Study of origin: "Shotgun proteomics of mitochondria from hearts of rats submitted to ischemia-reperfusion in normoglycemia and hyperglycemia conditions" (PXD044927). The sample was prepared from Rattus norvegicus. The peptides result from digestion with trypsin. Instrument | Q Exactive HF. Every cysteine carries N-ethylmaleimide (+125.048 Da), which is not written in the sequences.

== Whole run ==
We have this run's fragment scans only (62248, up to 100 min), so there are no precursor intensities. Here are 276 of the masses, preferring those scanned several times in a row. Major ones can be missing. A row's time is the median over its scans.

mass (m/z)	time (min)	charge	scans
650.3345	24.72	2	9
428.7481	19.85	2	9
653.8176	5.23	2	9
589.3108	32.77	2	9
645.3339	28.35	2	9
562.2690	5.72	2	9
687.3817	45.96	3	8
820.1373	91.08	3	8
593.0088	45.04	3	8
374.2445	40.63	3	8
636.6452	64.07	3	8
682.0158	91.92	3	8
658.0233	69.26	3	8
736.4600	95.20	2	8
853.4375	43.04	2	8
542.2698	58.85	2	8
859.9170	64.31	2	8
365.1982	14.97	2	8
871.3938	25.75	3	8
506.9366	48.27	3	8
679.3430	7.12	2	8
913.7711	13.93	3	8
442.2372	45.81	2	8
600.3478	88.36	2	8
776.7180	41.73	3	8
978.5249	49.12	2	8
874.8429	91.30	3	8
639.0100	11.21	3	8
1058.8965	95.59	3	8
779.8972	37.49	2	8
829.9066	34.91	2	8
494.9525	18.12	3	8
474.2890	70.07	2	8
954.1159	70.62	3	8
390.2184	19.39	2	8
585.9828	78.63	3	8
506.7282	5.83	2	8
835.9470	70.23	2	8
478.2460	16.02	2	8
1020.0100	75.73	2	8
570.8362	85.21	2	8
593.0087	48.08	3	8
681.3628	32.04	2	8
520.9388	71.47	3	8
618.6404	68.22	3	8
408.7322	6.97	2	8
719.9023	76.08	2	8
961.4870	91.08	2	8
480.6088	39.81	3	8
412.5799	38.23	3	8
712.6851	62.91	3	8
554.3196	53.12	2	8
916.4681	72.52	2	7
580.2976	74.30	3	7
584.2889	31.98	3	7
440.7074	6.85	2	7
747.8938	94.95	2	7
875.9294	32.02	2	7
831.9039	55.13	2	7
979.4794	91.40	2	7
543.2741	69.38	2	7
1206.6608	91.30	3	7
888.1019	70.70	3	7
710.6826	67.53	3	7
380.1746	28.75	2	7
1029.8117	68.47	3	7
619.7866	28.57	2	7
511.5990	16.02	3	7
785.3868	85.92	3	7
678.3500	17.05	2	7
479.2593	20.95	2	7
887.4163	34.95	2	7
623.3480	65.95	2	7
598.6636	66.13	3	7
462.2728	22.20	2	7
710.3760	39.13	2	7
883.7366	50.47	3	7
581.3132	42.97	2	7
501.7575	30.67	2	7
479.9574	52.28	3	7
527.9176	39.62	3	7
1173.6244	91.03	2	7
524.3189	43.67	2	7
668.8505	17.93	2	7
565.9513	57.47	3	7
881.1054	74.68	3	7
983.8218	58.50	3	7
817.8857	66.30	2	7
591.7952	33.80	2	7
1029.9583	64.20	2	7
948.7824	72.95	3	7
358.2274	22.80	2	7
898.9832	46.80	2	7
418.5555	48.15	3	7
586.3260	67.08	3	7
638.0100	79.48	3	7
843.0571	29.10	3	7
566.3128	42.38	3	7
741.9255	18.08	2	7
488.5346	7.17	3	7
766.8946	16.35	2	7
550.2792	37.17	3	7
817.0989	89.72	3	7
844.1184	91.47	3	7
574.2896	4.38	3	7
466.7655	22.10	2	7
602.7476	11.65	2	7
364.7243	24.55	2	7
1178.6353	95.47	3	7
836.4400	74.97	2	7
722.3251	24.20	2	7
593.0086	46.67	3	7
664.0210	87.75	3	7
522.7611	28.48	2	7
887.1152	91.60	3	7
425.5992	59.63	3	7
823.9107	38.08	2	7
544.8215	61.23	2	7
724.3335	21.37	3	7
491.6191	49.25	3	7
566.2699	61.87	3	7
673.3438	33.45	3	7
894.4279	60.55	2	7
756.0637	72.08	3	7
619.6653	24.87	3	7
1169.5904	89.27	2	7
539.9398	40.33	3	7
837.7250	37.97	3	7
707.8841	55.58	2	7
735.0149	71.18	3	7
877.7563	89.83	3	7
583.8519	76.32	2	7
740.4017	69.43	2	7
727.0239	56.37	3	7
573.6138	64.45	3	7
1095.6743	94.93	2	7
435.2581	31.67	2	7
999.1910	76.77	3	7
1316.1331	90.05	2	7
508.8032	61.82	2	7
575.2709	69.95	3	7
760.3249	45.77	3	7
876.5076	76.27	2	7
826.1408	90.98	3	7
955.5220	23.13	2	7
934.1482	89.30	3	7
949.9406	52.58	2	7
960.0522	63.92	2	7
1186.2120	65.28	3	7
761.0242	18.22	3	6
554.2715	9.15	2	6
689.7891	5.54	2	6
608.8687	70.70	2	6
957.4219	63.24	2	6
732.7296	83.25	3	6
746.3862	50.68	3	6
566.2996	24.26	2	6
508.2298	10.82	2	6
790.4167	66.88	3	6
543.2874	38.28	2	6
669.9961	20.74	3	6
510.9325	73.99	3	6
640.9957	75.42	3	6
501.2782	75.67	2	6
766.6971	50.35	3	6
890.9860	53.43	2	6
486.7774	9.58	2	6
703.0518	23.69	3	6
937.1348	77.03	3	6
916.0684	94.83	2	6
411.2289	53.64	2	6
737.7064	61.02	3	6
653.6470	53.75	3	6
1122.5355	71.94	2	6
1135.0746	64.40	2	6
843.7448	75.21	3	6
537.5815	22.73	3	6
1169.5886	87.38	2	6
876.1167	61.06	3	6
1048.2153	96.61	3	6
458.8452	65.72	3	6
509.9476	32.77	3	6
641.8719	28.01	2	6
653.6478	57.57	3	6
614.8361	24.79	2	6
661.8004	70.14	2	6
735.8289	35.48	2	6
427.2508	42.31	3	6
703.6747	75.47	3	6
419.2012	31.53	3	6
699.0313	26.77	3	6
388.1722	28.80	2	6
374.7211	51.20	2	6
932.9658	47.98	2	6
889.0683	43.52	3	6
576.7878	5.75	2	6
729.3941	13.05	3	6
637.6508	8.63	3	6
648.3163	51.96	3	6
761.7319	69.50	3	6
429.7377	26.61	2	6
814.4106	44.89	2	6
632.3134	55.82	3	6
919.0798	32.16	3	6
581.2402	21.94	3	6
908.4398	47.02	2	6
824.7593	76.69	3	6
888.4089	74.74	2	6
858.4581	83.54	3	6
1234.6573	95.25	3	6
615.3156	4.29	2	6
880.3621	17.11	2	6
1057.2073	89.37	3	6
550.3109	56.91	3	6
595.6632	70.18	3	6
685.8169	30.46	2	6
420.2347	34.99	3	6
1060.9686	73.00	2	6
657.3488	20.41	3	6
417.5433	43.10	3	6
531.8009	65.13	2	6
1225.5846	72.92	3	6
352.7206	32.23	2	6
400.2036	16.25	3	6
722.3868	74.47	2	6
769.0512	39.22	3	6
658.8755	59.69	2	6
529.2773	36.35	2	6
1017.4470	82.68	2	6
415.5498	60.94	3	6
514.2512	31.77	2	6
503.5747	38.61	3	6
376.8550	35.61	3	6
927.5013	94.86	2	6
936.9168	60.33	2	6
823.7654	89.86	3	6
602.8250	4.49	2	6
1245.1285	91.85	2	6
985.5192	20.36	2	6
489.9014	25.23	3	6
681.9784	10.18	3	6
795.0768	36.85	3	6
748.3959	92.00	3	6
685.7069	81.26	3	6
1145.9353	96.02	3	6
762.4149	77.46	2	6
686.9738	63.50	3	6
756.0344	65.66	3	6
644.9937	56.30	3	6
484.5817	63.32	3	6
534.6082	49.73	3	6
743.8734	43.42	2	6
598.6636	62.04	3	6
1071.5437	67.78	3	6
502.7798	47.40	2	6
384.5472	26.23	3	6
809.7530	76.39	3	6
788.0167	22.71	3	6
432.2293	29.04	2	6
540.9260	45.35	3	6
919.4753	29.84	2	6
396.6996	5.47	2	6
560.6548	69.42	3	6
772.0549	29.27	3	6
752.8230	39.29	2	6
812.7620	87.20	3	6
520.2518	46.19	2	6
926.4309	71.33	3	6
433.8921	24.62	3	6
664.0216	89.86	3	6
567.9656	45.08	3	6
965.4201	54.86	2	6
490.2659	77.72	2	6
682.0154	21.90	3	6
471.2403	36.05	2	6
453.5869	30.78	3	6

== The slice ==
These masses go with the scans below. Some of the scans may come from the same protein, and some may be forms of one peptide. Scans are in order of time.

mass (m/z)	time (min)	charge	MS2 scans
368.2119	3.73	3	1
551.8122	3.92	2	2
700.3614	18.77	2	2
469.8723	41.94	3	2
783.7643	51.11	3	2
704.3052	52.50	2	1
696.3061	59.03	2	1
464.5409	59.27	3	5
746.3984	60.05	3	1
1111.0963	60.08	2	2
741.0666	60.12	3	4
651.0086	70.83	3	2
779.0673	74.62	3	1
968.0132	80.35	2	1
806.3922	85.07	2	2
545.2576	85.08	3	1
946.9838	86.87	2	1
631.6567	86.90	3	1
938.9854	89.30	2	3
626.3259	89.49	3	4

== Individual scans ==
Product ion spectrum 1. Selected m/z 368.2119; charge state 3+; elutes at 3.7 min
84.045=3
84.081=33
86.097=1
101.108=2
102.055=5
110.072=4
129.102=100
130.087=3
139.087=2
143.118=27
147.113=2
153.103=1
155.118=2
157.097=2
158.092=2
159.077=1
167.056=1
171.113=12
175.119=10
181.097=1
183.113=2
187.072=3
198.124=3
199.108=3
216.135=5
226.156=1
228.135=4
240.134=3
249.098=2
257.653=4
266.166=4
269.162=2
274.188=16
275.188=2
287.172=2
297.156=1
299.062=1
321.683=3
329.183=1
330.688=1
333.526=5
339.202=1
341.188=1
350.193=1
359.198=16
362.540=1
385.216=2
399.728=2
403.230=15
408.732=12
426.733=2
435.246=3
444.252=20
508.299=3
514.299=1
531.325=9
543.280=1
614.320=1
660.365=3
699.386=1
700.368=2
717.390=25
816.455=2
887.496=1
Rank 1: SKAVGEKEVR
Reliability: 99%
Next best: none
Annotated peaks:
| m/z | ion |
|---|---|
| 84.05 | E-H2O immonium |
| 84.08 | K-NH3 immonium |
| 101.11 | K immonium |
| 102.06 | E immonium |
| 129.10 | internal VG-CO |
| 143.12 | internal AV-CO |
| 157.10 | internal VG |
| 158.09 | y1-NH3 |
| 159.08 | internal GE-CO |
| 171.11 | internal AV |
| 175.12 | y1 |
| 187.07 | internal GE |
| 198.12 | b2-H2O |
| 199.11 | b2-NH3 |
| 216.14 | b2 |
| 228.14 | internal AVG |
| 257.65 | y4-NH3++ |
| 266.17 | y4++ |
| 269.16 | b3-H2O |
| 274.19 | y2 |
| 287.17 | b3 |
| 321.68 | y5-H2O++ |
| 330.69 | y5++ |
| 339.20 | y9+++ |
| 350.19 | y6-H2O++ |
| 359.20 | y6++ |
| 362.54 | parent-NH3+++ |
| 385.22 | y3-H2O |
| 399.73 | y7-H2O++ |
| 403.23 | y3 |
| 408.73 | y7++ |
| 435.25 | y8-H2O++ |
| 444.25 | y8++ |
| 508.30 | y9++ |
| 514.30 | y4-NH3 |
| 531.33 | y4 |
| 660.37 | y5 |
| 699.39 | y6-H2O |
| 700.37 | y6-NH3 |
| 717.39 | y6 |
| 816.46 | y7 |
| 887.50 | y8 |

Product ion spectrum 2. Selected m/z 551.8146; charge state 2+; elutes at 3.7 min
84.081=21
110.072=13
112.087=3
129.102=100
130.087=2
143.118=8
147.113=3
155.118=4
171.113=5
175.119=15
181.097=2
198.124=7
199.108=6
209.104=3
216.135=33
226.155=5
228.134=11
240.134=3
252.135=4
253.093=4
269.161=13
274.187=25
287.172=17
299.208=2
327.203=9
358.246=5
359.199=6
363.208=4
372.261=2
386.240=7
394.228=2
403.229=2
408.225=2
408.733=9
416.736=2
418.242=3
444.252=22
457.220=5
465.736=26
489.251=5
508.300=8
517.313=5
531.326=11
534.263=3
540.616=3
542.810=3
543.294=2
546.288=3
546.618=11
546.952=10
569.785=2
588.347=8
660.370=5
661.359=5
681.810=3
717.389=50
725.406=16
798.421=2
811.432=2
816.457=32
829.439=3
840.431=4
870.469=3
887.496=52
Same neutral mass as scan 1, at another charge and at about the same time. Shared peaks include scan 1's y5, y6, y6++, y7, y7++, y8, y8++ and y9++.
Rank 1: SKAVGEKEVR
Reliability: 99%
Next best: none
Annotated peaks:
| m/z | ion |
|---|---|
| 84.08 | K-NH3 immonium |
| 112.09 | R-NH3 immonium |
| 143.12 | internal AV-CO |
| 171.11 | internal AV |
| 175.12 | y1 |
| 198.12 | b2-H2O |
| 199.11 | b2-NH3 |
| 216.14 | b2 |
| 228.13 | internal AVG |
| 269.16 | b3-H2O |
| 274.19 | y2 |
| 287.17 | b3 |
| 299.21 | internal KAV |
| 358.25 | a4 |
| 359.20 | y6++ |
| 386.24 | b4 |
| 403.23 | y3 |
| 408.73 | y7++ |
| 444.25 | y8++ |
| 508.30 | y9++ |
| 531.33 | y4 |
| 542.81 | parent-H2O++ |
| 660.37 | y5 |
| 717.39 | y6 |
| 811.43 | b8-H2O |
| 816.46 | y7 |
| 829.44 | b8 |
| 870.47 | y8-NH3 |
| 887.50 | y8 |

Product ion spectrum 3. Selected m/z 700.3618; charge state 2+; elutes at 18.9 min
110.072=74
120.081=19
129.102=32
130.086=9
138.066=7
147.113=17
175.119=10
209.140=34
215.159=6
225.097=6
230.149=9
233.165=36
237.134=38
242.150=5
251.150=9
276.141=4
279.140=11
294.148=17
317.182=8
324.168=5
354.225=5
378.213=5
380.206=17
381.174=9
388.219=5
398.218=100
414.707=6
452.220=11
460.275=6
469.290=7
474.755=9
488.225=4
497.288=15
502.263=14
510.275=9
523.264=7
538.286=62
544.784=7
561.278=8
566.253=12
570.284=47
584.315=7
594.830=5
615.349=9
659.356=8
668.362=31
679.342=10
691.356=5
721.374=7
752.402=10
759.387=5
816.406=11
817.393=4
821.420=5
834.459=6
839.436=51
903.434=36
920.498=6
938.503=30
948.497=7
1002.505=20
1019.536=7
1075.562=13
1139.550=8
Rank 1: FIHVSHLNASM[Oxidation]K
Reliability: 99%
Next best: none
Annotated peaks:
| m/z | ion |
|---|---|
| 110.07 | H immonium |
| 120.08 | F immonium |
| 129.10 | y1-H2O |
| 130.09 | y1-NH3 |
| 147.11 | y1 |
| 209.14 | internal HV-CO |
| 225.10 | internal SH |
| 230.15 | y2-CH4SO |
| 233.17 | a2 |
| 237.13 | internal HV |
| 251.15 | internal IH |
| 294.15 | y2 |
| 317.18 | y3-CH4SO |
| 324.17 | internal HVS |
| 380.21 | b3-H2O |
| 381.17 | y3 |
| 388.22 | y4-CH4SO |
| 398.22 | b3 |
| 452.22 | y4 |
| 469.29 | a4 |
| 474.76 | b8++ |
| 497.29 | b4 |
| 502.26 | y5-CH4SO |
| 510.28 | b9++ |
| 538.29 | y10-CH4SO++ |
| 544.78 | b10-H2O++ |
| 561.28 | y10-H2O++ |
| 566.25 | y5 |
| 570.28 | y10++ |
| 584.32 | b5 |
| 615.35 | y6-CH4SO |
| 668.36 | parent-CH4SO++ |
| 679.34 | y6 |
| 691.36 | parent-H2O++ |
| 721.37 | b6 |
| 752.40 | y7-CH4SO |
| 816.41 | y7 |
| 834.46 | b7 |
| 839.44 | y8-CH4SO |
| 903.43 | y8 |
| 938.50 | y9-CH4SO |
| 948.50 | b8 |
| 1002.51 | y9 |
| 1019.54 | b9 |
| 1075.56 | y10-CH4SO |
| 1139.55 | y10 |

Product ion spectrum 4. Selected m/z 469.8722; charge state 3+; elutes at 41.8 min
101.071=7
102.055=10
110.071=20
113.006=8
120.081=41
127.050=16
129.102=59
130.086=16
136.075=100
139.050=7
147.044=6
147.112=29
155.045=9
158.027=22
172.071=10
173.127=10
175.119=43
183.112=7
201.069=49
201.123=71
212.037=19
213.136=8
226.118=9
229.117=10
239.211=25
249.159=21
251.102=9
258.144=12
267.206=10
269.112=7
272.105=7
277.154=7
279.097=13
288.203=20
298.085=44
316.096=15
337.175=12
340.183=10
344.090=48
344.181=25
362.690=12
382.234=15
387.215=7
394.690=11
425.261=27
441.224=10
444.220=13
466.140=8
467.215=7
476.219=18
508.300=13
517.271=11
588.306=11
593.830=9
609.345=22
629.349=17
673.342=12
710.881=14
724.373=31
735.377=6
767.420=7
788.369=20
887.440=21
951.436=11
Rank 1: CDIYDTM[Oxidation]HLR
Reliability: 99%
Next best: none
Annotated peaks:
| m/z | ion |
|---|---|
| 110.07 | H immonium |
| 136.08 | Y immonium |
| 175.12 | y1 |
| 201.07 | a1 |
| 213.14 | y3++ |
| 288.20 | y2 |
| 316.10 | a2 |
| 337.18 | y5++ |
| 344.09 | b2 |
| 362.69 | y6-CH4SO++ |
| 394.69 | y6++ |
| 425.26 | y3 |
| 444.22 | y7-CH4SO++ |
| 467.22 | y7-H2O++ |
| 476.22 | y7++ |
| 508.30 | y4-CH4SO |
| 609.35 | y5-CH4SO |
| 673.34 | y5 |
| 724.37 | y6-CH4SO |
| 788.37 | y6 |
| 887.44 | y7-CH4SO |
| 951.44 | y7 |

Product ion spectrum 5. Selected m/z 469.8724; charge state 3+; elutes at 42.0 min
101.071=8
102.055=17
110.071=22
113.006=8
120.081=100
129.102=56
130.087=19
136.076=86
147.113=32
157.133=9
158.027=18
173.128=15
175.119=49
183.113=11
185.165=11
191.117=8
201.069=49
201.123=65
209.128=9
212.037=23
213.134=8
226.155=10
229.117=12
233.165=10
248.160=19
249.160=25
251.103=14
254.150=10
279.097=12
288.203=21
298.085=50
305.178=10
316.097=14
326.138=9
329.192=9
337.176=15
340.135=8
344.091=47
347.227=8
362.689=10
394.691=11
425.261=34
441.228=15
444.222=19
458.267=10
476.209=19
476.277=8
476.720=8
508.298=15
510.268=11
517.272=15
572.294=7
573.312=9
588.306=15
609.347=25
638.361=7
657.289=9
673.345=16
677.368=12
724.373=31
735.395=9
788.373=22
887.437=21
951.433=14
The same precursor as scan 4 and at about the same time. The peaks in common include that scan's y2, y3, y3++, y5, y5++, y6, y6++ and y7.
Rank 1: CDIYDTM[Oxidation]HLR
Reliability: 99%
Next best: none
Annotated peaks:
| m/z | ion |
|---|---|
| 110.07 | H immonium |
| 136.08 | Y immonium |
| 175.12 | y1 |
| 201.07 | a1 |
| 213.13 | y3++ |
| 288.20 | y2 |
| 305.18 | y5-CH4SO++ |
| 316.10 | a2 |
| 337.18 | y5++ |
| 344.09 | b2 |
| 362.69 | y6-CH4SO++ |
| 394.69 | y6++ |
| 425.26 | y3 |
| 508.30 | y4-CH4SO |
| 572.29 | y4 |
| 609.35 | y5-CH4SO |
| 673.35 | y5 |
| 724.37 | y6-CH4SO |
| 788.37 | y6 |
| 887.44 | y7-CH4SO |
| 951.43 | y7 |

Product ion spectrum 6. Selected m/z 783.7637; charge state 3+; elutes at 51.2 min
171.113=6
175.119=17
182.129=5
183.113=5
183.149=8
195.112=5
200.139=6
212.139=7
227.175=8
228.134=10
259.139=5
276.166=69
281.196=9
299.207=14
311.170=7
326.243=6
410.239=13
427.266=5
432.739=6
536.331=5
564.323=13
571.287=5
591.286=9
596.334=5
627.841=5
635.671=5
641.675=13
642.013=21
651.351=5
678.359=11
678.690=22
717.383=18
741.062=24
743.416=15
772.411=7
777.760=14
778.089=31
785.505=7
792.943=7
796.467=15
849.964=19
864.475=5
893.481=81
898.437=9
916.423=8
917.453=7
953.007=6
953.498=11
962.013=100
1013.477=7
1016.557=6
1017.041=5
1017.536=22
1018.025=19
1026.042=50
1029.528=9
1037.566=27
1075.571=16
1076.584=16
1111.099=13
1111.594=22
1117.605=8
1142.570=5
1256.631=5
Rank 1: KAVQHSNVVINLIGREWETR
Reliability: 99%
Next best: none
Annotated peaks:
| m/z | ion |
|---|---|
| 171.11 | internal AV |
| 175.12 | y1 |
| 182.13 | b2-H2O |
| 183.11 | b2-NH3 |
| 200.14 | b2 |
| 227.18 | internal LI |
| 228.13 | internal VQ |
| 259.14 | y2-NH3 |
| 276.17 | y2 |
| 281.20 | b3-H2O |
| 299.21 | b3 |
| 410.24 | b4-NH3 |
| 427.27 | b4 |
| 432.74 | b8++ |
| 536.33 | a5 |
| 564.32 | b5 |
| 591.29 | y4 |
| 651.35 | b6 |
| 717.38 | y18+++ |
| 741.06 | y19+++ |
| 743.42 | y12++ |
| 777.76 | parent-H2O+++ |
| 778.09 | parent-NH3+++ |
| 792.94 | y13++ |
| 849.96 | y14++ |
| 864.48 | b8 |
| 893.48 | y15++ |
| 916.42 | y7-NH3 |
| 953.01 | y16-H2O++ |
| 953.50 | y16-NH3++ |
| 962.01 | y16++ |
| 1017.04 | y17-H2O++ |
| 1017.54 | y17-NH3++ |
| 1026.04 | y17++ |
| 1037.57 | b18++ |
| 1075.57 | y18++ |
| 1111.10 | y19++ |
| 1111.59 | y19++ M+1 |
| 1256.63 | y10-NH3 |

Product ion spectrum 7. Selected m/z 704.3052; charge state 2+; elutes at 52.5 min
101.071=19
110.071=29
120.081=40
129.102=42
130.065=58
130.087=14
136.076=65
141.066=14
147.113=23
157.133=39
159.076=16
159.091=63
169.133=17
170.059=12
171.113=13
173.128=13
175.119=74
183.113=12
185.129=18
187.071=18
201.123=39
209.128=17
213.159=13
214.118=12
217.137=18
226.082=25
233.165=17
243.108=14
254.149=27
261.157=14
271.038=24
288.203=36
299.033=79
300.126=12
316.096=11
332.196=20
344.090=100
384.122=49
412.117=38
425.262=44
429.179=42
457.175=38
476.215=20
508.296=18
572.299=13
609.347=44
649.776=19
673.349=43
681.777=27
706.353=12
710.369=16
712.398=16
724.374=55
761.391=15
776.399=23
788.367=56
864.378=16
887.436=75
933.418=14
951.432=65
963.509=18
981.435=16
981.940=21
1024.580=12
Same neutral mass as scan 5, at another charge, but 10 min later. Recurring here: scan 5's b2, y1, y2, y3, y4, y5, y6 and y7.
Rank 1: CDIYDTM[Oxidation]HLR
Reliability: 99%
Next best: none
Annotated peaks:
| m/z | ion |
|---|---|
| 110.07 | H immonium |
| 136.08 | Y immonium |
| 175.12 | y1 |
| 288.20 | y2 |
| 316.10 | a2 |
| 344.09 | b2 |
| 425.26 | y3 |
| 429.18 | a3 |
| 457.18 | b3 |
| 508.30 | y4-CH4SO |
| 572.30 | y4 |
| 609.35 | y5-CH4SO |
| 673.35 | y5 |
| 724.37 | y6-CH4SO |
| 788.37 | y6 |
| 887.44 | y7-CH4SO |
| 933.42 | y7-H2O |
| 951.43 | y7 |

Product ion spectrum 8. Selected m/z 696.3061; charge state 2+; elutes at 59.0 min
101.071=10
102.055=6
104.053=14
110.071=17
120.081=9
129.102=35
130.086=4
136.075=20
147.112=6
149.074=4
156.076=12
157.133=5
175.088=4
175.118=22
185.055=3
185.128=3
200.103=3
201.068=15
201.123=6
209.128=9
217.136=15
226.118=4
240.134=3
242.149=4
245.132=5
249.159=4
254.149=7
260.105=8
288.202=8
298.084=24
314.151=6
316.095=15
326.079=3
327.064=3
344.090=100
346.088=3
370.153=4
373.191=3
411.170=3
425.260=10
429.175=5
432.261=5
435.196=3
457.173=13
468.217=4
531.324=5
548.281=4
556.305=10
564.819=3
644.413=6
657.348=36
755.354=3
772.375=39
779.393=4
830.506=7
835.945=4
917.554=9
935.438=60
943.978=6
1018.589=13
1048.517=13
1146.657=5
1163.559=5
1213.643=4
Compared with scan 4, the neutral mass is about 16.00 Da lighter. The peaks in common include that scan's b2, y1, y2 and y3. Shifted by that mass: that scan's y5 to 657.35, y6 to 772.38, y7 to 935.44.
Rank 1: CDIYDTMHLR
Reliability: 99%
Next best: none
Annotated peaks:
| m/z | ion |
|---|---|
| 104.05 | M immonium |
| 110.07 | H immonium |
| 136.08 | Y immonium |
| 175.12 | y1 |
| 201.07 | a1 |
| 288.20 | y2 |
| 316.10 | a2 |
| 326.08 | b2-H2O |
| 344.09 | b2 |
| 370.15 | internal TMH |
| 425.26 | y3 |
| 429.18 | a3 |
| 457.17 | b3 |
| 556.31 | y4 |
| 657.35 | y5 |
| 755.35 | y6-NH3 |
| 772.38 | y6 |
| 935.44 | y7 |
| 1048.52 | y8 |

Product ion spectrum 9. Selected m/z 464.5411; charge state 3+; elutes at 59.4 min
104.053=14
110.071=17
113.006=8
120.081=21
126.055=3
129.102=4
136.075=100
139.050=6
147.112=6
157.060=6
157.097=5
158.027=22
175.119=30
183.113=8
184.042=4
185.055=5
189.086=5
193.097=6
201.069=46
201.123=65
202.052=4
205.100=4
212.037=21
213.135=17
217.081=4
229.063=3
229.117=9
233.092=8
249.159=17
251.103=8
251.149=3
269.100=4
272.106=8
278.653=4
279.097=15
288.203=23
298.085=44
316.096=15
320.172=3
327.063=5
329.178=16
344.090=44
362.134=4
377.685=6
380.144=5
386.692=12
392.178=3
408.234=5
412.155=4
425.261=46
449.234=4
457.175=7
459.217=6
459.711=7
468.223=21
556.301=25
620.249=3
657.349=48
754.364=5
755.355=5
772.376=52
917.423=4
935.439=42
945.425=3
Same neutral mass as scan 8, in a different charge state and at about the same time. The peaks in common include scan 8's b3, y1, y2, y3, y4, y5, y6 and y7.
Rank 1: CDIYDTMHLR
Reliability: 99%
Next best: none
Annotated peaks:
| m/z | ion |
|---|---|
| 104.05 | M immonium |
| 110.07 | H immonium |
| 136.08 | Y immonium |
| 175.12 | y1 |
| 189.09 | internal DT-CO |
| 201.07 | a1 |
| 201.12 | internal DI-CO |
| 213.14 | y3++ |
| 217.08 | internal DT |
| 229.12 | internal DI |
| 251.10 | internal YD-CO |
| 251.15 | internal HL |
| 278.65 | y4++ |
| 279.10 | internal YD |
| 288.20 | y2 |
| 316.10 | a2 |
| 320.17 | y5-H2O++ |
| 329.18 | y5++ |
| 344.09 | b2 |
| 362.13 | internal YDT-H2O |
| 377.69 | y6-H2O++ |
| 380.14 | internal YDT |
| 386.69 | y6++ |
| 408.23 | y3-NH3 |
| 425.26 | y3 |
| 457.18 | b3 |
| 459.22 | y7-H2O++ |
| 459.71 | y7-NH3++ |
| 468.22 | y7++ |
| 556.30 | y4 |
| 657.35 | y5 |
| 754.36 | y6-H2O |
| 755.36 | y6-NH3 |
| 772.38 | y6 |
| 917.42 | y7-H2O |
| 935.44 | y7 |

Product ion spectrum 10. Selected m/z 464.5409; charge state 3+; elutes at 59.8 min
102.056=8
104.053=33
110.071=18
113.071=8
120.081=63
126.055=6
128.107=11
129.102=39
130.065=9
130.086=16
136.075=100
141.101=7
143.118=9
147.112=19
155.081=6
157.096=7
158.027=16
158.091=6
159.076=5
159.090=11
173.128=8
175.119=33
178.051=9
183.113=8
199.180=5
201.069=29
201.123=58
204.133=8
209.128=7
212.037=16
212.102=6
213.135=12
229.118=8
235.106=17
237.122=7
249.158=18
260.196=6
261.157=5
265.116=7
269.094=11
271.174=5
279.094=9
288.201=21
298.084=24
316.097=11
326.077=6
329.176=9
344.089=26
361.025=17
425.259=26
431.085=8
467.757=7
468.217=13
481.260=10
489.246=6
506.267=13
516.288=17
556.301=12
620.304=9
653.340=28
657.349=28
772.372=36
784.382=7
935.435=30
The same precursor as scan 9 and at about the same time. Shared peaks include scan 9's y3, y3++, y4, y5, y5++, y6, y7 and y7++.
Rank 1: CDIYDTMHLR
Reliability: 99%
Next best: none
Annotated peaks:
| m/z | ion |
|---|---|
| 104.05 | M immonium |
| 110.07 | H immonium |
| 136.08 | Y immonium |
| 158.09 | y1-NH3 |
| 175.12 | y1 |
| 201.07 | a1 |
| 201.12 | internal DI-CO |
| 213.14 | y3++ |
| 229.12 | internal DI |
| 271.17 | y2-NH3 |
| 279.09 | internal YD |
| 288.20 | y2 |
| 316.10 | a2 |
| 326.08 | b2-H2O |
| 329.18 | y5++ |
| 344.09 | b2 |
| 425.26 | y3 |
| 468.22 | y7++ |
| 556.30 | y4 |
| 657.35 | y5 |
| 772.37 | y6 |
| 935.44 | y7 |

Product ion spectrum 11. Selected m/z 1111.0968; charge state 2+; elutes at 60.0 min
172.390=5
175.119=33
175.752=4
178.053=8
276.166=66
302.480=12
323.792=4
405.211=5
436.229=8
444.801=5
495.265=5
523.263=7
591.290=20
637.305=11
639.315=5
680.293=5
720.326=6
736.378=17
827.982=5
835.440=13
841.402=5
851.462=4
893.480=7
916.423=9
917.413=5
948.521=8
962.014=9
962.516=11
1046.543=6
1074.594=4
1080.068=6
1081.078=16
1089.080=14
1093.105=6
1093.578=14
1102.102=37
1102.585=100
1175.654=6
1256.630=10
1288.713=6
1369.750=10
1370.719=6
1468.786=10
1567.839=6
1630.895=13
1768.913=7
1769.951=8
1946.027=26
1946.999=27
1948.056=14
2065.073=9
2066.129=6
Against scan 6, this peptide measures about 128.09 Da lighter. Shared peaks include scan 6's y1, y2, y4, y15++ and y16++. Shifted by that mass: that scan's b5 to 436.23 (b4 here), b6 to 523.26 (b5 here), b8 to 736.38 (b7 here).
Rank 1: AVQHSNVVINLIGREWETR
Reliability: 99%
Next best: none
Annotated peaks:
| m/z | ion |
|---|---|
| 175.12 | y1 |
| 276.17 | y2 |
| 405.21 | y3 |
| 436.23 | b4 |
| 495.27 | a5 |
| 523.26 | b5 |
| 591.29 | y4 |
| 637.31 | b6 |
| 720.33 | y5 |
| 736.38 | b7 |
| 835.44 | b8 |
| 893.48 | y15++ |
| 916.42 | y7-NH3 |
| 948.52 | b9 |
| 962.01 | y16++ |
| 962.52 | y16++ M+1 |
| 1046.54 | y8 |
| 1102.10 | parent-H2O++ |
| 1102.59 | parent-NH3++ |
| 1175.65 | b11 |
| 1256.63 | y10-NH3 |
| 1288.71 | b12 |
| 1468.79 | y12-NH3 |
| 1567.84 | y13-NH3 |
| 1630.90 | b15 |
| 1768.91 | y15-NH3 |
| 1946.03 | b17 |

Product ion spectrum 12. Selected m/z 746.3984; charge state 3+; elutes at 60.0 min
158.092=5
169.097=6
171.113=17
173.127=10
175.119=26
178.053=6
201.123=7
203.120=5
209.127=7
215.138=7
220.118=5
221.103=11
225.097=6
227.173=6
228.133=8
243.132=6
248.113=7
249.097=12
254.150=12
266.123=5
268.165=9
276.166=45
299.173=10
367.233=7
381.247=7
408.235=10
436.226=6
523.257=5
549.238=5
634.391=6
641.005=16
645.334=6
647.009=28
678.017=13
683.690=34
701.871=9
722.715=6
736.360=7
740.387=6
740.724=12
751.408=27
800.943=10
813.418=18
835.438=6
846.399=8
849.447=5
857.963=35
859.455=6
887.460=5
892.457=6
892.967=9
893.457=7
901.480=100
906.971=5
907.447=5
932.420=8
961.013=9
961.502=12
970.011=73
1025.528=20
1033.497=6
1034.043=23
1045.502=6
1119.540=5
Against scan 11, the neutral mass is about 15.99 Da heavier. Recurring here: that scan's b4, b5, b8, y1 and y2. Moved by the same mass, divided by the ion's charge: that scan's y15++ to 901.48, y16++ to 970.01.
Rank 1: AVQHSNVVINLIGREW[Oxidation]ETR
Reliability: 70%
Next best: anything else [30%]
Annotated peaks:
| m/z | ion |
|---|---|
| 158.09 | y1-NH3 |
| 171.11 | b2 |
| 175.12 | y1 |
| 225.10 | internal HS |
| 227.17 | internal LI |
| 228.13 | internal VQ |
| 266.12 | internal QH |
| 276.17 | y2 |
| 299.17 | b3 |
| 408.24 | a4 |
| 436.23 | b4 |
| 523.26 | b5 |
| 645.33 | y10++ |
| 647.01 | y16+++ |
| 701.87 | y11++ |
| 722.72 | y18+++ |
| 740.39 | parent-H2O+++ |
| 740.72 | parent-NH3+++ |
| 751.41 | y12++ |
| 800.94 | y13++ |
| 835.44 | b8 |
| 849.45 | y14-NH3++ |
| 857.96 | y14++ |
| 892.97 | y15-NH3++ |
| 901.48 | y15++ |
| 932.42 | y7-NH3 |
| 961.01 | y16-H2O++ |
| 961.50 | y16-NH3++ |
| 970.01 | y16++ |
| 1025.53 | y17-NH3++ |
| 1034.04 | y17++ |
| 1045.50 | y8-NH3 |

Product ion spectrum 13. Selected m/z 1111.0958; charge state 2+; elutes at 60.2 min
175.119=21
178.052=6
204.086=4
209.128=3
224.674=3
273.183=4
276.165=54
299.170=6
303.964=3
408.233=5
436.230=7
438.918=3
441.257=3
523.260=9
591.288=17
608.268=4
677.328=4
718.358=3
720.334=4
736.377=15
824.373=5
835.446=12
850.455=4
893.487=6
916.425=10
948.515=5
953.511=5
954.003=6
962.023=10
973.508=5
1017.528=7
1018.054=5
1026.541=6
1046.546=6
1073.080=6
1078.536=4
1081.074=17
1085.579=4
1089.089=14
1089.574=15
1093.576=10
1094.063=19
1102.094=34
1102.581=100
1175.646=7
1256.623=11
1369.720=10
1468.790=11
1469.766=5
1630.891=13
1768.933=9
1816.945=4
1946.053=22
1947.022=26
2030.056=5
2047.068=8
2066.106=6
Same precursor as scan 11 and at about the same time. Recurring here: that scan's b17, y1, y2, y4, y5, y8, y15++ and y16++.
Rank 1: AVQHSNVVINLIGREWETR
Reliability: 99%
Next best: none
Annotated peaks:
| m/z | ion |
|---|---|
| 175.12 | y1 |
| 276.17 | y2 |
| 299.17 | b3 |
| 408.23 | a4 |
| 436.23 | b4 |
| 523.26 | b5 |
| 591.29 | y4 |
| 718.36 | b7-H2O |
| 720.33 | y5 |
| 736.38 | b7 |
| 835.45 | b8 |
| 893.49 | y15++ |
| 916.43 | y7-NH3 |
| 948.52 | b9 |
| 953.51 | y16-NH3++ |
| 962.02 | y16++ |
| 973.51 | b17++ |
| 1017.53 | y17-NH3++ |
| 1046.55 | y8 |
| 1102.09 | parent-H2O++ |
| 1102.58 | parent-NH3++ |
| 1175.65 | b11 |
| 1256.62 | y10-NH3 |
| 1369.72 | y11-NH3 |
| 1468.79 | y12-NH3 |
| 1630.89 | b15 |
| 1768.93 | y15-NH3 |
| 1946.05 | b17 |
| 2030.06 | b18-NH3 |
| 2047.07 | b18 |

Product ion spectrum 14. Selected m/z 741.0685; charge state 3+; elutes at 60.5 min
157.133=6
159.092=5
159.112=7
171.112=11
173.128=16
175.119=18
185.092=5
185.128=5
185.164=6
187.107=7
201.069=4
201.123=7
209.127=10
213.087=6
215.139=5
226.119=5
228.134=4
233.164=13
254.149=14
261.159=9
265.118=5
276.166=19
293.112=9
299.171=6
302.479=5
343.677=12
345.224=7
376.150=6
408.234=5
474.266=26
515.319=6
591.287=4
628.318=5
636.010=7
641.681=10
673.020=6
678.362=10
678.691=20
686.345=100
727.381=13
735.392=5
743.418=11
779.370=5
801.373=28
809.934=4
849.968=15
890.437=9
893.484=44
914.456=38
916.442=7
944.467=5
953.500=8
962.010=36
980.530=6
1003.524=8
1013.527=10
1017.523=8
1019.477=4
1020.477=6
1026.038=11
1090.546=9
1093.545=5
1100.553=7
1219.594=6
Same neutral mass as scan 11, in a different charge state and at about the same time. The peaks in common include scan 11's y1, y2, y4, y15++ and y16++.
Rank 1: AVQHSNVVINLIGREWETR
Reliability: 90%
Next best: none
Annotated peaks:
| m/z | ion |
|---|---|
| 159.09 | W immonium |
| 171.11 | b2 |
| 175.12 | y1 |
| 276.17 | y2 |
| 299.17 | b3 |
| 591.29 | y4 |
| 641.68 | y16+++ |
| 735.39 | parent-NH3+++ |
| 743.42 | y12++ |
| 849.97 | y14++ |
| 893.48 | y15++ |
| 953.50 | y16-NH3++ |
| 962.01 | y16++ |
| 1017.52 | y17-NH3++ |
| 1026.04 | y17++ |

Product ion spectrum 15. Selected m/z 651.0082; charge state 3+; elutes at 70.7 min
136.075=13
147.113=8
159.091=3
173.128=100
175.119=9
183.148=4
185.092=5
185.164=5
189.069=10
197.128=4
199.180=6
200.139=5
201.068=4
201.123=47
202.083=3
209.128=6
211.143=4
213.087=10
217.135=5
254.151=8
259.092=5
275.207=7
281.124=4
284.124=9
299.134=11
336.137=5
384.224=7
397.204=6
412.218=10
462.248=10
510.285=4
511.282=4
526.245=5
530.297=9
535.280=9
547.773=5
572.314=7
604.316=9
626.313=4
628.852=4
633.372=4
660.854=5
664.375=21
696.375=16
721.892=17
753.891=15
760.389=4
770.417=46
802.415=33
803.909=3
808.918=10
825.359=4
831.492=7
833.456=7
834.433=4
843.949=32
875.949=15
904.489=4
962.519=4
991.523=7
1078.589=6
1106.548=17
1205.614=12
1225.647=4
Rank 1: TVFPDAIIIRPSDM[Oxidation]FGR
Reliability: 99%
Next best: none
Annotated peaks:
| m/z | ion |
|---|---|
| 173.13 | a2 |
| 175.12 | y1 |
| 201.12 | b2 |
| 284.12 | internal PDA |
| 397.20 | internal PDAI |
| 462.25 | y4-CH4SO |
| 526.25 | y4 |
| 535.28 | y14+++ |
| 547.77 | y9++ |
| 572.31 | y10-CH4SO++ |
| 604.32 | y10++ |
| 660.85 | y11++ |
| 664.38 | y12-CH4SO++ |
| 696.38 | y12++ |
| 721.89 | y13-CH4SO++ |
| 753.89 | y13++ |
| 770.42 | y14-CH4SO++ |
| 802.42 | y14++ |
| 825.36 | y7 |
| 843.95 | y15-CH4SO++ |
| 875.95 | y15++ |

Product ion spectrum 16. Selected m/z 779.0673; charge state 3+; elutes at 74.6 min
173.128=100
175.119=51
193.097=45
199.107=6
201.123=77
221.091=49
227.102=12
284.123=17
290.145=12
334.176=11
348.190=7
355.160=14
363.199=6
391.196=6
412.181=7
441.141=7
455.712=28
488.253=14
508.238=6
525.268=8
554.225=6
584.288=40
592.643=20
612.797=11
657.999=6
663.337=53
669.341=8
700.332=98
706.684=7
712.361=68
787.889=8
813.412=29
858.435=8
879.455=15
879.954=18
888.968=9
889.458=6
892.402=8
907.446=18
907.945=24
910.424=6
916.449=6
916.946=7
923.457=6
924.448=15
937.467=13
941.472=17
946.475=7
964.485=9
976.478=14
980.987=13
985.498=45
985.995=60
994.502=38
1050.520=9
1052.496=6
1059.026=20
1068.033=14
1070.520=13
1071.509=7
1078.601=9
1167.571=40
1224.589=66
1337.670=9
Relative to scan 15, this peptide measures about 384.18 Da heavier. Recurring here: that scan's b2 and y1. Shifted by that mass, divided by the ion's charge: that scan's y4 to 910.42 (y7 here), y14++ to 994.50 (y17++ here), y14+++ to 663.34 (y17+++ here), y15++ to 1068.03 (y18++ here).
Rank 1: TVFPDAIIIRPSDMFGREDR
Reliability: 90%
Next best: none
Annotated peaks:
| m/z | ion |
|---|---|
| 173.13 | a2 |
| 175.12 | y1 |
| 201.12 | b2 |
| 284.12 | internal PDA |
| 290.15 | y2 |
| 348.19 | b3 |
| 455.71 | y7++ |
| 663.34 | y17+++ |
| 712.36 | y18+++ |
| 787.89 | y13-NH3++ |
| 879.46 | y15-H2O++ |
| 879.95 | y15-NH3++ |
| 892.40 | y7-H2O |
| 910.42 | y7 |
| 937.47 | y16-NH3++ |
| 985.50 | y17-H2O++ |
| 986.00 | y17-NH3++ |
| 994.50 | y17++ |
| 1059.03 | y18-H2O++ |
| 1068.03 | y18++ |
Probably mixed in: GYLGPEQLPDCLK [z=2] - b2 221.09, b3 334.18, b4 391.20, y3 488.25, y5 700.33, y6 813.41, b8 858.44, y7 941.47, y8 1070.52, y9 1167.57, y10 1224.59, y11 1337.67

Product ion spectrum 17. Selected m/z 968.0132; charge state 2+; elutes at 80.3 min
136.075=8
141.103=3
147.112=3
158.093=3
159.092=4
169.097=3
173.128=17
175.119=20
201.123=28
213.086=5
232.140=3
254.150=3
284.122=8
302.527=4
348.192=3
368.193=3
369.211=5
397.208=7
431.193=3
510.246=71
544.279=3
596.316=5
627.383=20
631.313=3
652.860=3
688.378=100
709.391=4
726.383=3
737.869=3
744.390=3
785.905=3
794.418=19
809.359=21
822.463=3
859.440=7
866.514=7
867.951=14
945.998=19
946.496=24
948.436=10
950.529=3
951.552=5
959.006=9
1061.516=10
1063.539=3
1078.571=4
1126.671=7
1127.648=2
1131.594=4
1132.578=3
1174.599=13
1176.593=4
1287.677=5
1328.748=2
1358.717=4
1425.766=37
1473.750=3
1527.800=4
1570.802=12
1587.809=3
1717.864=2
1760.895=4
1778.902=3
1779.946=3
Compared with scan 15, the neutral mass is about 15.99 Da lighter. Shared peaks include scan 15's b2 and y1. Shifted by that mass, divided by the ion's charge: that scan's y4 to 510.25, y7 to 809.36, y10++ to 596.32, y11++ to 652.86, y12++ to 688.38.
Rank 1: TVFPDAIIIRPSDMFGR
Reliability: 99%
Next best: none
Annotated peaks:
| m/z | ion |
|---|---|
| 158.09 | y1-NH3 |
| 173.13 | a2 |
| 175.12 | y1 |
| 201.12 | b2 |
| 213.09 | internal PD |
| 232.14 | y2 |
| 284.12 | internal PDA |
| 348.19 | b3 |
| 397.21 | internal PDAI |
| 431.19 | internal FPDA |
| 510.25 | y4 |
| 596.32 | y10++ |
| 631.31 | b6 |
| 652.86 | y11++ |
| 688.38 | y12++ |
| 726.38 | b7-H2O |
| 744.39 | b7 |
| 785.91 | y14-NH3++ |
| 794.42 | y14++ |
| 809.36 | y7 |
| 859.44 | y15-NH3++ |
| 867.95 | y15++ |
| 948.44 | y8-NH3 |
| 959.01 | parent-H2O++ |
| 1061.52 | y9-NH3 |
| 1174.60 | y10-NH3 |
| 1287.68 | y11-NH3 |
| 1358.72 | y12-NH3 |
| 1425.77 | b13 |
| 1473.75 | y13-NH3 |
| 1570.80 | y14-NH3 |
| 1717.86 | y15-NH3 |
| 1760.90 | b16 |

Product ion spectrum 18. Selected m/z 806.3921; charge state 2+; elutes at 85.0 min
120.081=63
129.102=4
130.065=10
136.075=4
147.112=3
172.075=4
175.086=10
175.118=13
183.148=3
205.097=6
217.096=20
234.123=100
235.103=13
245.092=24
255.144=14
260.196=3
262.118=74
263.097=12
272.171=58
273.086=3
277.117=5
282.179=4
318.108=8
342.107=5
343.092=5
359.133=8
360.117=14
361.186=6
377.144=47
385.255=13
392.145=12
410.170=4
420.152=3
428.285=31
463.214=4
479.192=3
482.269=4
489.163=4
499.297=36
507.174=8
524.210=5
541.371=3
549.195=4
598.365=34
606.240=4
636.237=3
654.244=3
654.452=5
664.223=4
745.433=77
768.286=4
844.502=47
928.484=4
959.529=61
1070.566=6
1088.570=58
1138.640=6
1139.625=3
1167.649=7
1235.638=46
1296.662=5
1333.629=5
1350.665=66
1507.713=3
Rank 1: NFDFEDVFVNIPR
Reliability: 99%
Next best: none
Annotated peaks:
| m/z | ion |
|---|---|
| 120.08 | F immonium |
| 175.12 | y1 |
| 234.12 | a2 |
| 245.09 | b2-NH3 |
| 255.14 | y2-NH3 |
| 262.12 | b2 |
| 272.17 | y2 |
| 277.12 | internal FE |
| 359.13 | b3-H2O |
| 360.12 | b3-NH3 |
| 361.19 | internal FVN |
| 377.14 | b3 |
| 385.26 | y3 |
| 392.15 | internal DFE |
| 410.17 | internal FDF |
| 482.27 | y4-NH3 |
| 499.30 | y4 |
| 507.17 | internal DFED |
| 524.21 | b4 |
| 598.37 | y5 |
| 745.43 | y6 |
| 768.29 | b6 |
| 844.50 | y7 |
| 959.53 | y8 |
| 1070.57 | y9-H2O |
| 1088.57 | y9 |
| 1235.64 | y10 |
| 1333.63 | y11-NH3 |
| 1350.67 | y11 |

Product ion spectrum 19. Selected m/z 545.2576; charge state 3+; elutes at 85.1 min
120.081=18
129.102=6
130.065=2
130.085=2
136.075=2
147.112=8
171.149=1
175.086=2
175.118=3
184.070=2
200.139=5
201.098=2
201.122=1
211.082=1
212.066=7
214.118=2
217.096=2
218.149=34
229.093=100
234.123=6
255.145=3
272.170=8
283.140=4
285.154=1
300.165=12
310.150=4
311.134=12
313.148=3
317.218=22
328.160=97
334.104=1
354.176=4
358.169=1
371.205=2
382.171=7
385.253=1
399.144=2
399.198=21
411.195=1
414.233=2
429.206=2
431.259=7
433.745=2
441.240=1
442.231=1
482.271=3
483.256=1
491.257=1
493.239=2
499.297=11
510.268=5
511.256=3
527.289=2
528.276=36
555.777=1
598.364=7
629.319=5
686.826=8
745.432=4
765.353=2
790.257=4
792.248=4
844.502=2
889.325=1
Against scan 18, the neutral mass is about 21.98 Da heavier. Shared peaks include that scan's y1, y2, y3, y4, y5, y6 and y7. Shifted by that mass: that scan's b6 to 790.26.
Rank 1: NFDFEDVFVNIPR, carrying a sodium ion in place of a proton (+21.982 Da) at an undetermined site
Reliability: 75%
Next best: anything else [25%]
Annotated peaks:
| m/z | ion |
|---|---|
| 120.08 | F immonium |
| 175.12 | y1 |
| 234.12 | a2 |
| 255.15 | y2-NH3 |
| 272.17 | y2 |
| 385.25 | y3 |
| 482.27 | y4-NH3 |
| 491.26 | y8++ |
| 499.30 | y4 |
| 555.78 | y9++ |
| 598.36 | y5 |
| 686.83 | y11++ |
| 745.43 | y6 |
| 790.26 | b6 |
| 844.50 | y7 |
| 889.33 | b7 |

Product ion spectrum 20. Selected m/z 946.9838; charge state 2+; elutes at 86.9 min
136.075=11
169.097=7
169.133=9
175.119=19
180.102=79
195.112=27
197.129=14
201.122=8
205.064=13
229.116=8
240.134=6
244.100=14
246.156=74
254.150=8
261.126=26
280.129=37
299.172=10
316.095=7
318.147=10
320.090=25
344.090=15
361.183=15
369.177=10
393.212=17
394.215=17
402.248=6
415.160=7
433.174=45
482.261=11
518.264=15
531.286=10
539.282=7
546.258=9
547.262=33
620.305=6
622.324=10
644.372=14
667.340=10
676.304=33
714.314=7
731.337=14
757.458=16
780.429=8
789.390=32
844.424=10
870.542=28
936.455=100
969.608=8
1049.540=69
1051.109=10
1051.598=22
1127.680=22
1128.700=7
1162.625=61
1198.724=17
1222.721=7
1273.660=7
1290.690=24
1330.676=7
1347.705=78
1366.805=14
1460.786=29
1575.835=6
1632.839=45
Rank 1: LM[Oxidation]GDLGQLIFLEWDAR
Reliability: 99%
Next best: none
Annotated peaks:
| m/z | ion |
|---|---|
| 175.12 | y1 |
| 197.13 | b2-CH4SO |
| 201.12 | internal DL-CO |
| 205.06 | internal M[Oxidation]G |
| 229.12 | internal DL |
| 246.16 | y2 |
| 254.15 | b3-CH4SO |
| 261.13 | b2 |
| 299.17 | internal LGQ |
| 318.15 | b3 |
| 320.09 | internal M[Oxidation]GD |
| 361.18 | y3 |
| 369.18 | b4-CH4SO |
| 415.16 | b4-H2O |
| 433.17 | b4 |
| 482.26 | b5-CH4SO |
| 518.26 | a5 |
| 539.28 | b6-CH4SO |
| 546.26 | b5 |
| 547.26 | y4 |
| 667.34 | b7-CH4SO |
| 676.30 | y5 |
| 714.31 | b7-NH3 |
| 731.34 | b7 |
| 780.43 | b8-CH4SO |
| 789.39 | y6 |
| 844.42 | b8 |
| 936.46 | y7 |
| 1049.54 | y8 |
| 1162.63 | y9 |
| 1273.66 | y10-NH3 |
| 1290.69 | y10 |
| 1330.68 | y11-NH3 |
| 1347.71 | y11 |
| 1460.79 | y12 |
| 1632.84 | y14 |

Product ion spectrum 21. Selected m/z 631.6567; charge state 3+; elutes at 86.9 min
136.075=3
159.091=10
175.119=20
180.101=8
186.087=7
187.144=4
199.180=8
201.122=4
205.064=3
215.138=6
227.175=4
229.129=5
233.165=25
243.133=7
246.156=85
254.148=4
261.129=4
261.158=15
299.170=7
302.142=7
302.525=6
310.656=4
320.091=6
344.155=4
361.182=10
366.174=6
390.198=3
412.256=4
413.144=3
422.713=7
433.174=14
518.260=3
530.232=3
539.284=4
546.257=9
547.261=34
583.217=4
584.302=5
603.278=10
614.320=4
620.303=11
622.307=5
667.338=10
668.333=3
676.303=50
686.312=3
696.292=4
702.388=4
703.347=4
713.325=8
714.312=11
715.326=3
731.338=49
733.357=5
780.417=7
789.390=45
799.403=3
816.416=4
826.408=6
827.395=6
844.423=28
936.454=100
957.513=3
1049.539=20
Same neutral mass as scan 20, at another charge and at about the same time. Recurring here: scan 20's y1, y2, y3, y4, y5, y6, y7 and y8.
Rank 1: LM[Oxidation]GDLGQLIFLEWDAR
Reliability: 99%
Next best: none
Annotated peaks:
| m/z | ion |
|---|---|
| 159.09 | W immonium |
| 175.12 | y1 |
| 186.09 | internal GQ |
| 199.18 | internal LI-CO |
| 205.06 | internal M[Oxidation]G |
| 215.14 | internal LE-CO |
| 227.18 | internal LI |
| 229.13 | y2-NH3 |
| 233.17 | internal IF-CO |
| 243.13 | internal LE |
| 246.16 | y2 |
| 254.15 | b3-CH4SO |
| 261.13 | b2 |
| 261.16 | internal IF |
| 299.17 | internal LGQ |
| 320.09 | internal M[Oxidation]GD |
| 344.16 | y3-NH3 |
| 361.18 | y3 |
| 390.20 | internal FLE |
| 412.26 | internal LGQL |
| 433.17 | b4 |
| 518.26 | a5 |
| 530.23 | y4-NH3 |
| 539.28 | b6-CH4SO |
| 546.26 | b5 |
| 547.26 | y4 |
| 603.28 | b6 |
| 667.34 | b7-CH4SO |
| 676.30 | y5 |
| 703.35 | a7 |
| 713.33 | b7-H2O |
| 714.31 | b7-NH3 |
| 731.34 | b7 |
| 789.39 | y6 |
| 826.41 | b8-H2O |
| 827.40 | b8-NH3 |
| 844.42 | b8 |
| 936.45 | y7 |
| 957.51 | b9 |
| 1049.54 | y8 |

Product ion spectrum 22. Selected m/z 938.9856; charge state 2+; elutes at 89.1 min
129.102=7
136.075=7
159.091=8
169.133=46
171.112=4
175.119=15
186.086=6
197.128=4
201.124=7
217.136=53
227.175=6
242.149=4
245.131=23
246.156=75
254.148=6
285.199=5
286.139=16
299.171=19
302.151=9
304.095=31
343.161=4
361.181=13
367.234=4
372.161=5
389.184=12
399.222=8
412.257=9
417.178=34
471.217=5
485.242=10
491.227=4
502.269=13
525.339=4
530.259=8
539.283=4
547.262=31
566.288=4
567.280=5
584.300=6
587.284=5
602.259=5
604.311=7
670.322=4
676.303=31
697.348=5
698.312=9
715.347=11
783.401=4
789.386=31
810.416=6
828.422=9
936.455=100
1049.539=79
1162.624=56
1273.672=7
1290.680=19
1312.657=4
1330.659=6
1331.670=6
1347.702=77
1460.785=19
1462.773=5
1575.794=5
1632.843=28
Compared with scan 21, this peptide measures about 15.99 Da lighter. The peaks in common include scan 21's y1, y2, y3, y4, y5, y6, y7 and y8. Moved by the same mass: scan 21's b2 to 245.13, b4 to 417.18, b5 to 530.26, b6 to 587.28, b7 to 715.35.
Rank 1: LMGDLGQLIFLEWDAR
Reliability: 99%
Next best: none
Annotated peaks:
| m/z | ion |
|---|---|
| 159.09 | W immonium |
| 171.11 | internal LG |
| 175.12 | y1 |
| 186.09 | internal GQ |
| 217.14 | a2 |
| 227.18 | internal LI |
| 242.15 | internal QL |
| 245.13 | b2 |
| 246.16 | y2 |
| 286.14 | internal GDL |
| 299.17 | internal LGQ |
| 302.15 | b3 |
| 304.10 | internal MGD |
| 343.16 | internal GDLG |
| 361.18 | y3 |
| 389.18 | a4 |
| 412.26 | internal LGQL |
| 417.18 | b4 |
| 502.27 | a5 |
| 530.26 | b5 |
| 547.26 | y4 |
| 587.28 | b6 |
| 676.30 | y5 |
| 698.31 | b7-NH3 |
| 715.35 | b7 |
| 789.39 | y6 |
| 810.42 | b8-H2O |
| 828.42 | b8 |
| 936.46 | y7 |
| 1049.54 | y8 |
| 1162.62 | y9 |
| 1290.68 | y10 |
| 1347.70 | y11 |
| 1460.79 | y12 |
| 1632.84 | y14 |

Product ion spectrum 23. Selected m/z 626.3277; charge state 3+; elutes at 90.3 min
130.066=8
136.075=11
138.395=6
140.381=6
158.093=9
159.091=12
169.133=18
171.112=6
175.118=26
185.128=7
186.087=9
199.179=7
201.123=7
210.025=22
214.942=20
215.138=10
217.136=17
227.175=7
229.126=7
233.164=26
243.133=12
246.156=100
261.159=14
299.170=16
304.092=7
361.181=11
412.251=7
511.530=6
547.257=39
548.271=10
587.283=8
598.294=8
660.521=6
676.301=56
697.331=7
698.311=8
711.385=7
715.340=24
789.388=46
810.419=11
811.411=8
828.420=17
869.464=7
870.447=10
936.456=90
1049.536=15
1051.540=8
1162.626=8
The same neutral mass as scan 22, in a different charge state. Shared peaks include scan 22's y2, y3, y4, y5, y6, y7, y8 and y9.
Rank 1: LMGDLGQLIFLEWDAR
Reliability: 99%
Next best: none
Annotated peaks:
| m/z | ion |
|---|---|
| 158.09 | y1-NH3 |
| 159.09 | W immonium |
| 171.11 | internal LG |
| 175.12 | y1 |
| 186.09 | internal GQ |
| 199.18 | internal LI-CO |
| 215.14 | internal LE-CO |
| 217.14 | a2 |
| 227.18 | internal LI |
| 229.13 | y2-NH3 |
| 233.16 | internal IF-CO |
| 243.13 | internal LE |
| 246.16 | y2 |
| 261.16 | internal IF |
| 299.17 | internal LGQ |
| 304.09 | internal MGD |
| 361.18 | y3 |
| 412.25 | internal LGQL |
| 547.26 | y4 |
| 587.28 | b6 |
| 676.30 | y5 |
| 697.33 | b7-H2O |
| 698.31 | b7-NH3 |
| 715.34 | b7 |
| 789.39 | y6 |
| 810.42 | b8-H2O |
| 811.41 | b8-NH3 |
| 828.42 | b8 |
| 936.46 | y7 |
| 1049.54 | y8 |
| 1162.63 | y9 |

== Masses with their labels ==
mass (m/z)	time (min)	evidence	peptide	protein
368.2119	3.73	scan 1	SKAVGEKEVR	Ndufa9
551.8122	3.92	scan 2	SKAVGEKEVR	Ndufa9
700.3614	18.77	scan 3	FIHVSHLNASM[Oxidation]K	Ndufa9
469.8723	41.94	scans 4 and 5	CDIYDTM[Oxidation]HLR	Ndufa9
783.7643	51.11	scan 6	KAVQHSNVVINLIGREWETR	Ndufa9
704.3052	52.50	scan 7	CDIYDTM[Oxidation]HLR	Ndufa9
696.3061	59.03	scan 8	CDIYDTMHLR	Ndufa9
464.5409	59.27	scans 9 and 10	CDIYDTMHLR	Ndufa9
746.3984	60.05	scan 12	AVQHSNVVINLIGREW[Oxidation]ETR (uncertain)	Ndufa9, if the peptide is right
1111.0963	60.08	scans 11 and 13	AVQHSNVVINLIGREWETR	Ndufa9
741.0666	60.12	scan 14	AVQHSNVVINLIGREWETR	Ndufa9
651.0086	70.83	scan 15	TVFPDAIIIRPSDM[Oxidation]FGR	Ndufa9
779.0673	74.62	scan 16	TVFPDAIIIRPSDMFGREDR	Ndufa9
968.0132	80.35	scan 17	TVFPDAIIIRPSDMFGR	Ndufa9
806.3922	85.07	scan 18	NFDFEDVFVNIPR	Ndufa9
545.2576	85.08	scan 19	NFDFEDVFVNIPR with a sodium ion in place of a proton (+21.982 Da); the site is not settled (uncertain)	Ndufa9, if the peptide is right
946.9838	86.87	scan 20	LM[Oxidation]GDLGQLIFLEWDAR	Ndufa9
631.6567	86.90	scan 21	LM[Oxidation]GDLGQLIFLEWDAR	Ndufa9
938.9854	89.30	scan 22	LMGDLGQLIFLEWDAR	Ndufa9
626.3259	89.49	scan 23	LMGDLGQLIFLEWDAR	Ndufa9

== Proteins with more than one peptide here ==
- Scans 1, 2, 3, 4, 5, 6, 7, 8, 9, 10, 11, 13, 14, 15, 16, 17, 18, 20, 21, 22 and 23: 9 peptides of NADH dehydrogenase [ubiquinone] 1 alpha subcomplex subunit 9, mitochondrial (Ndufa9, Q5BK63). These scans cover residues 86-111, 118-150, 164-175 and 183-212 of its 377 residues. Scans 12 and 19 may belong here too.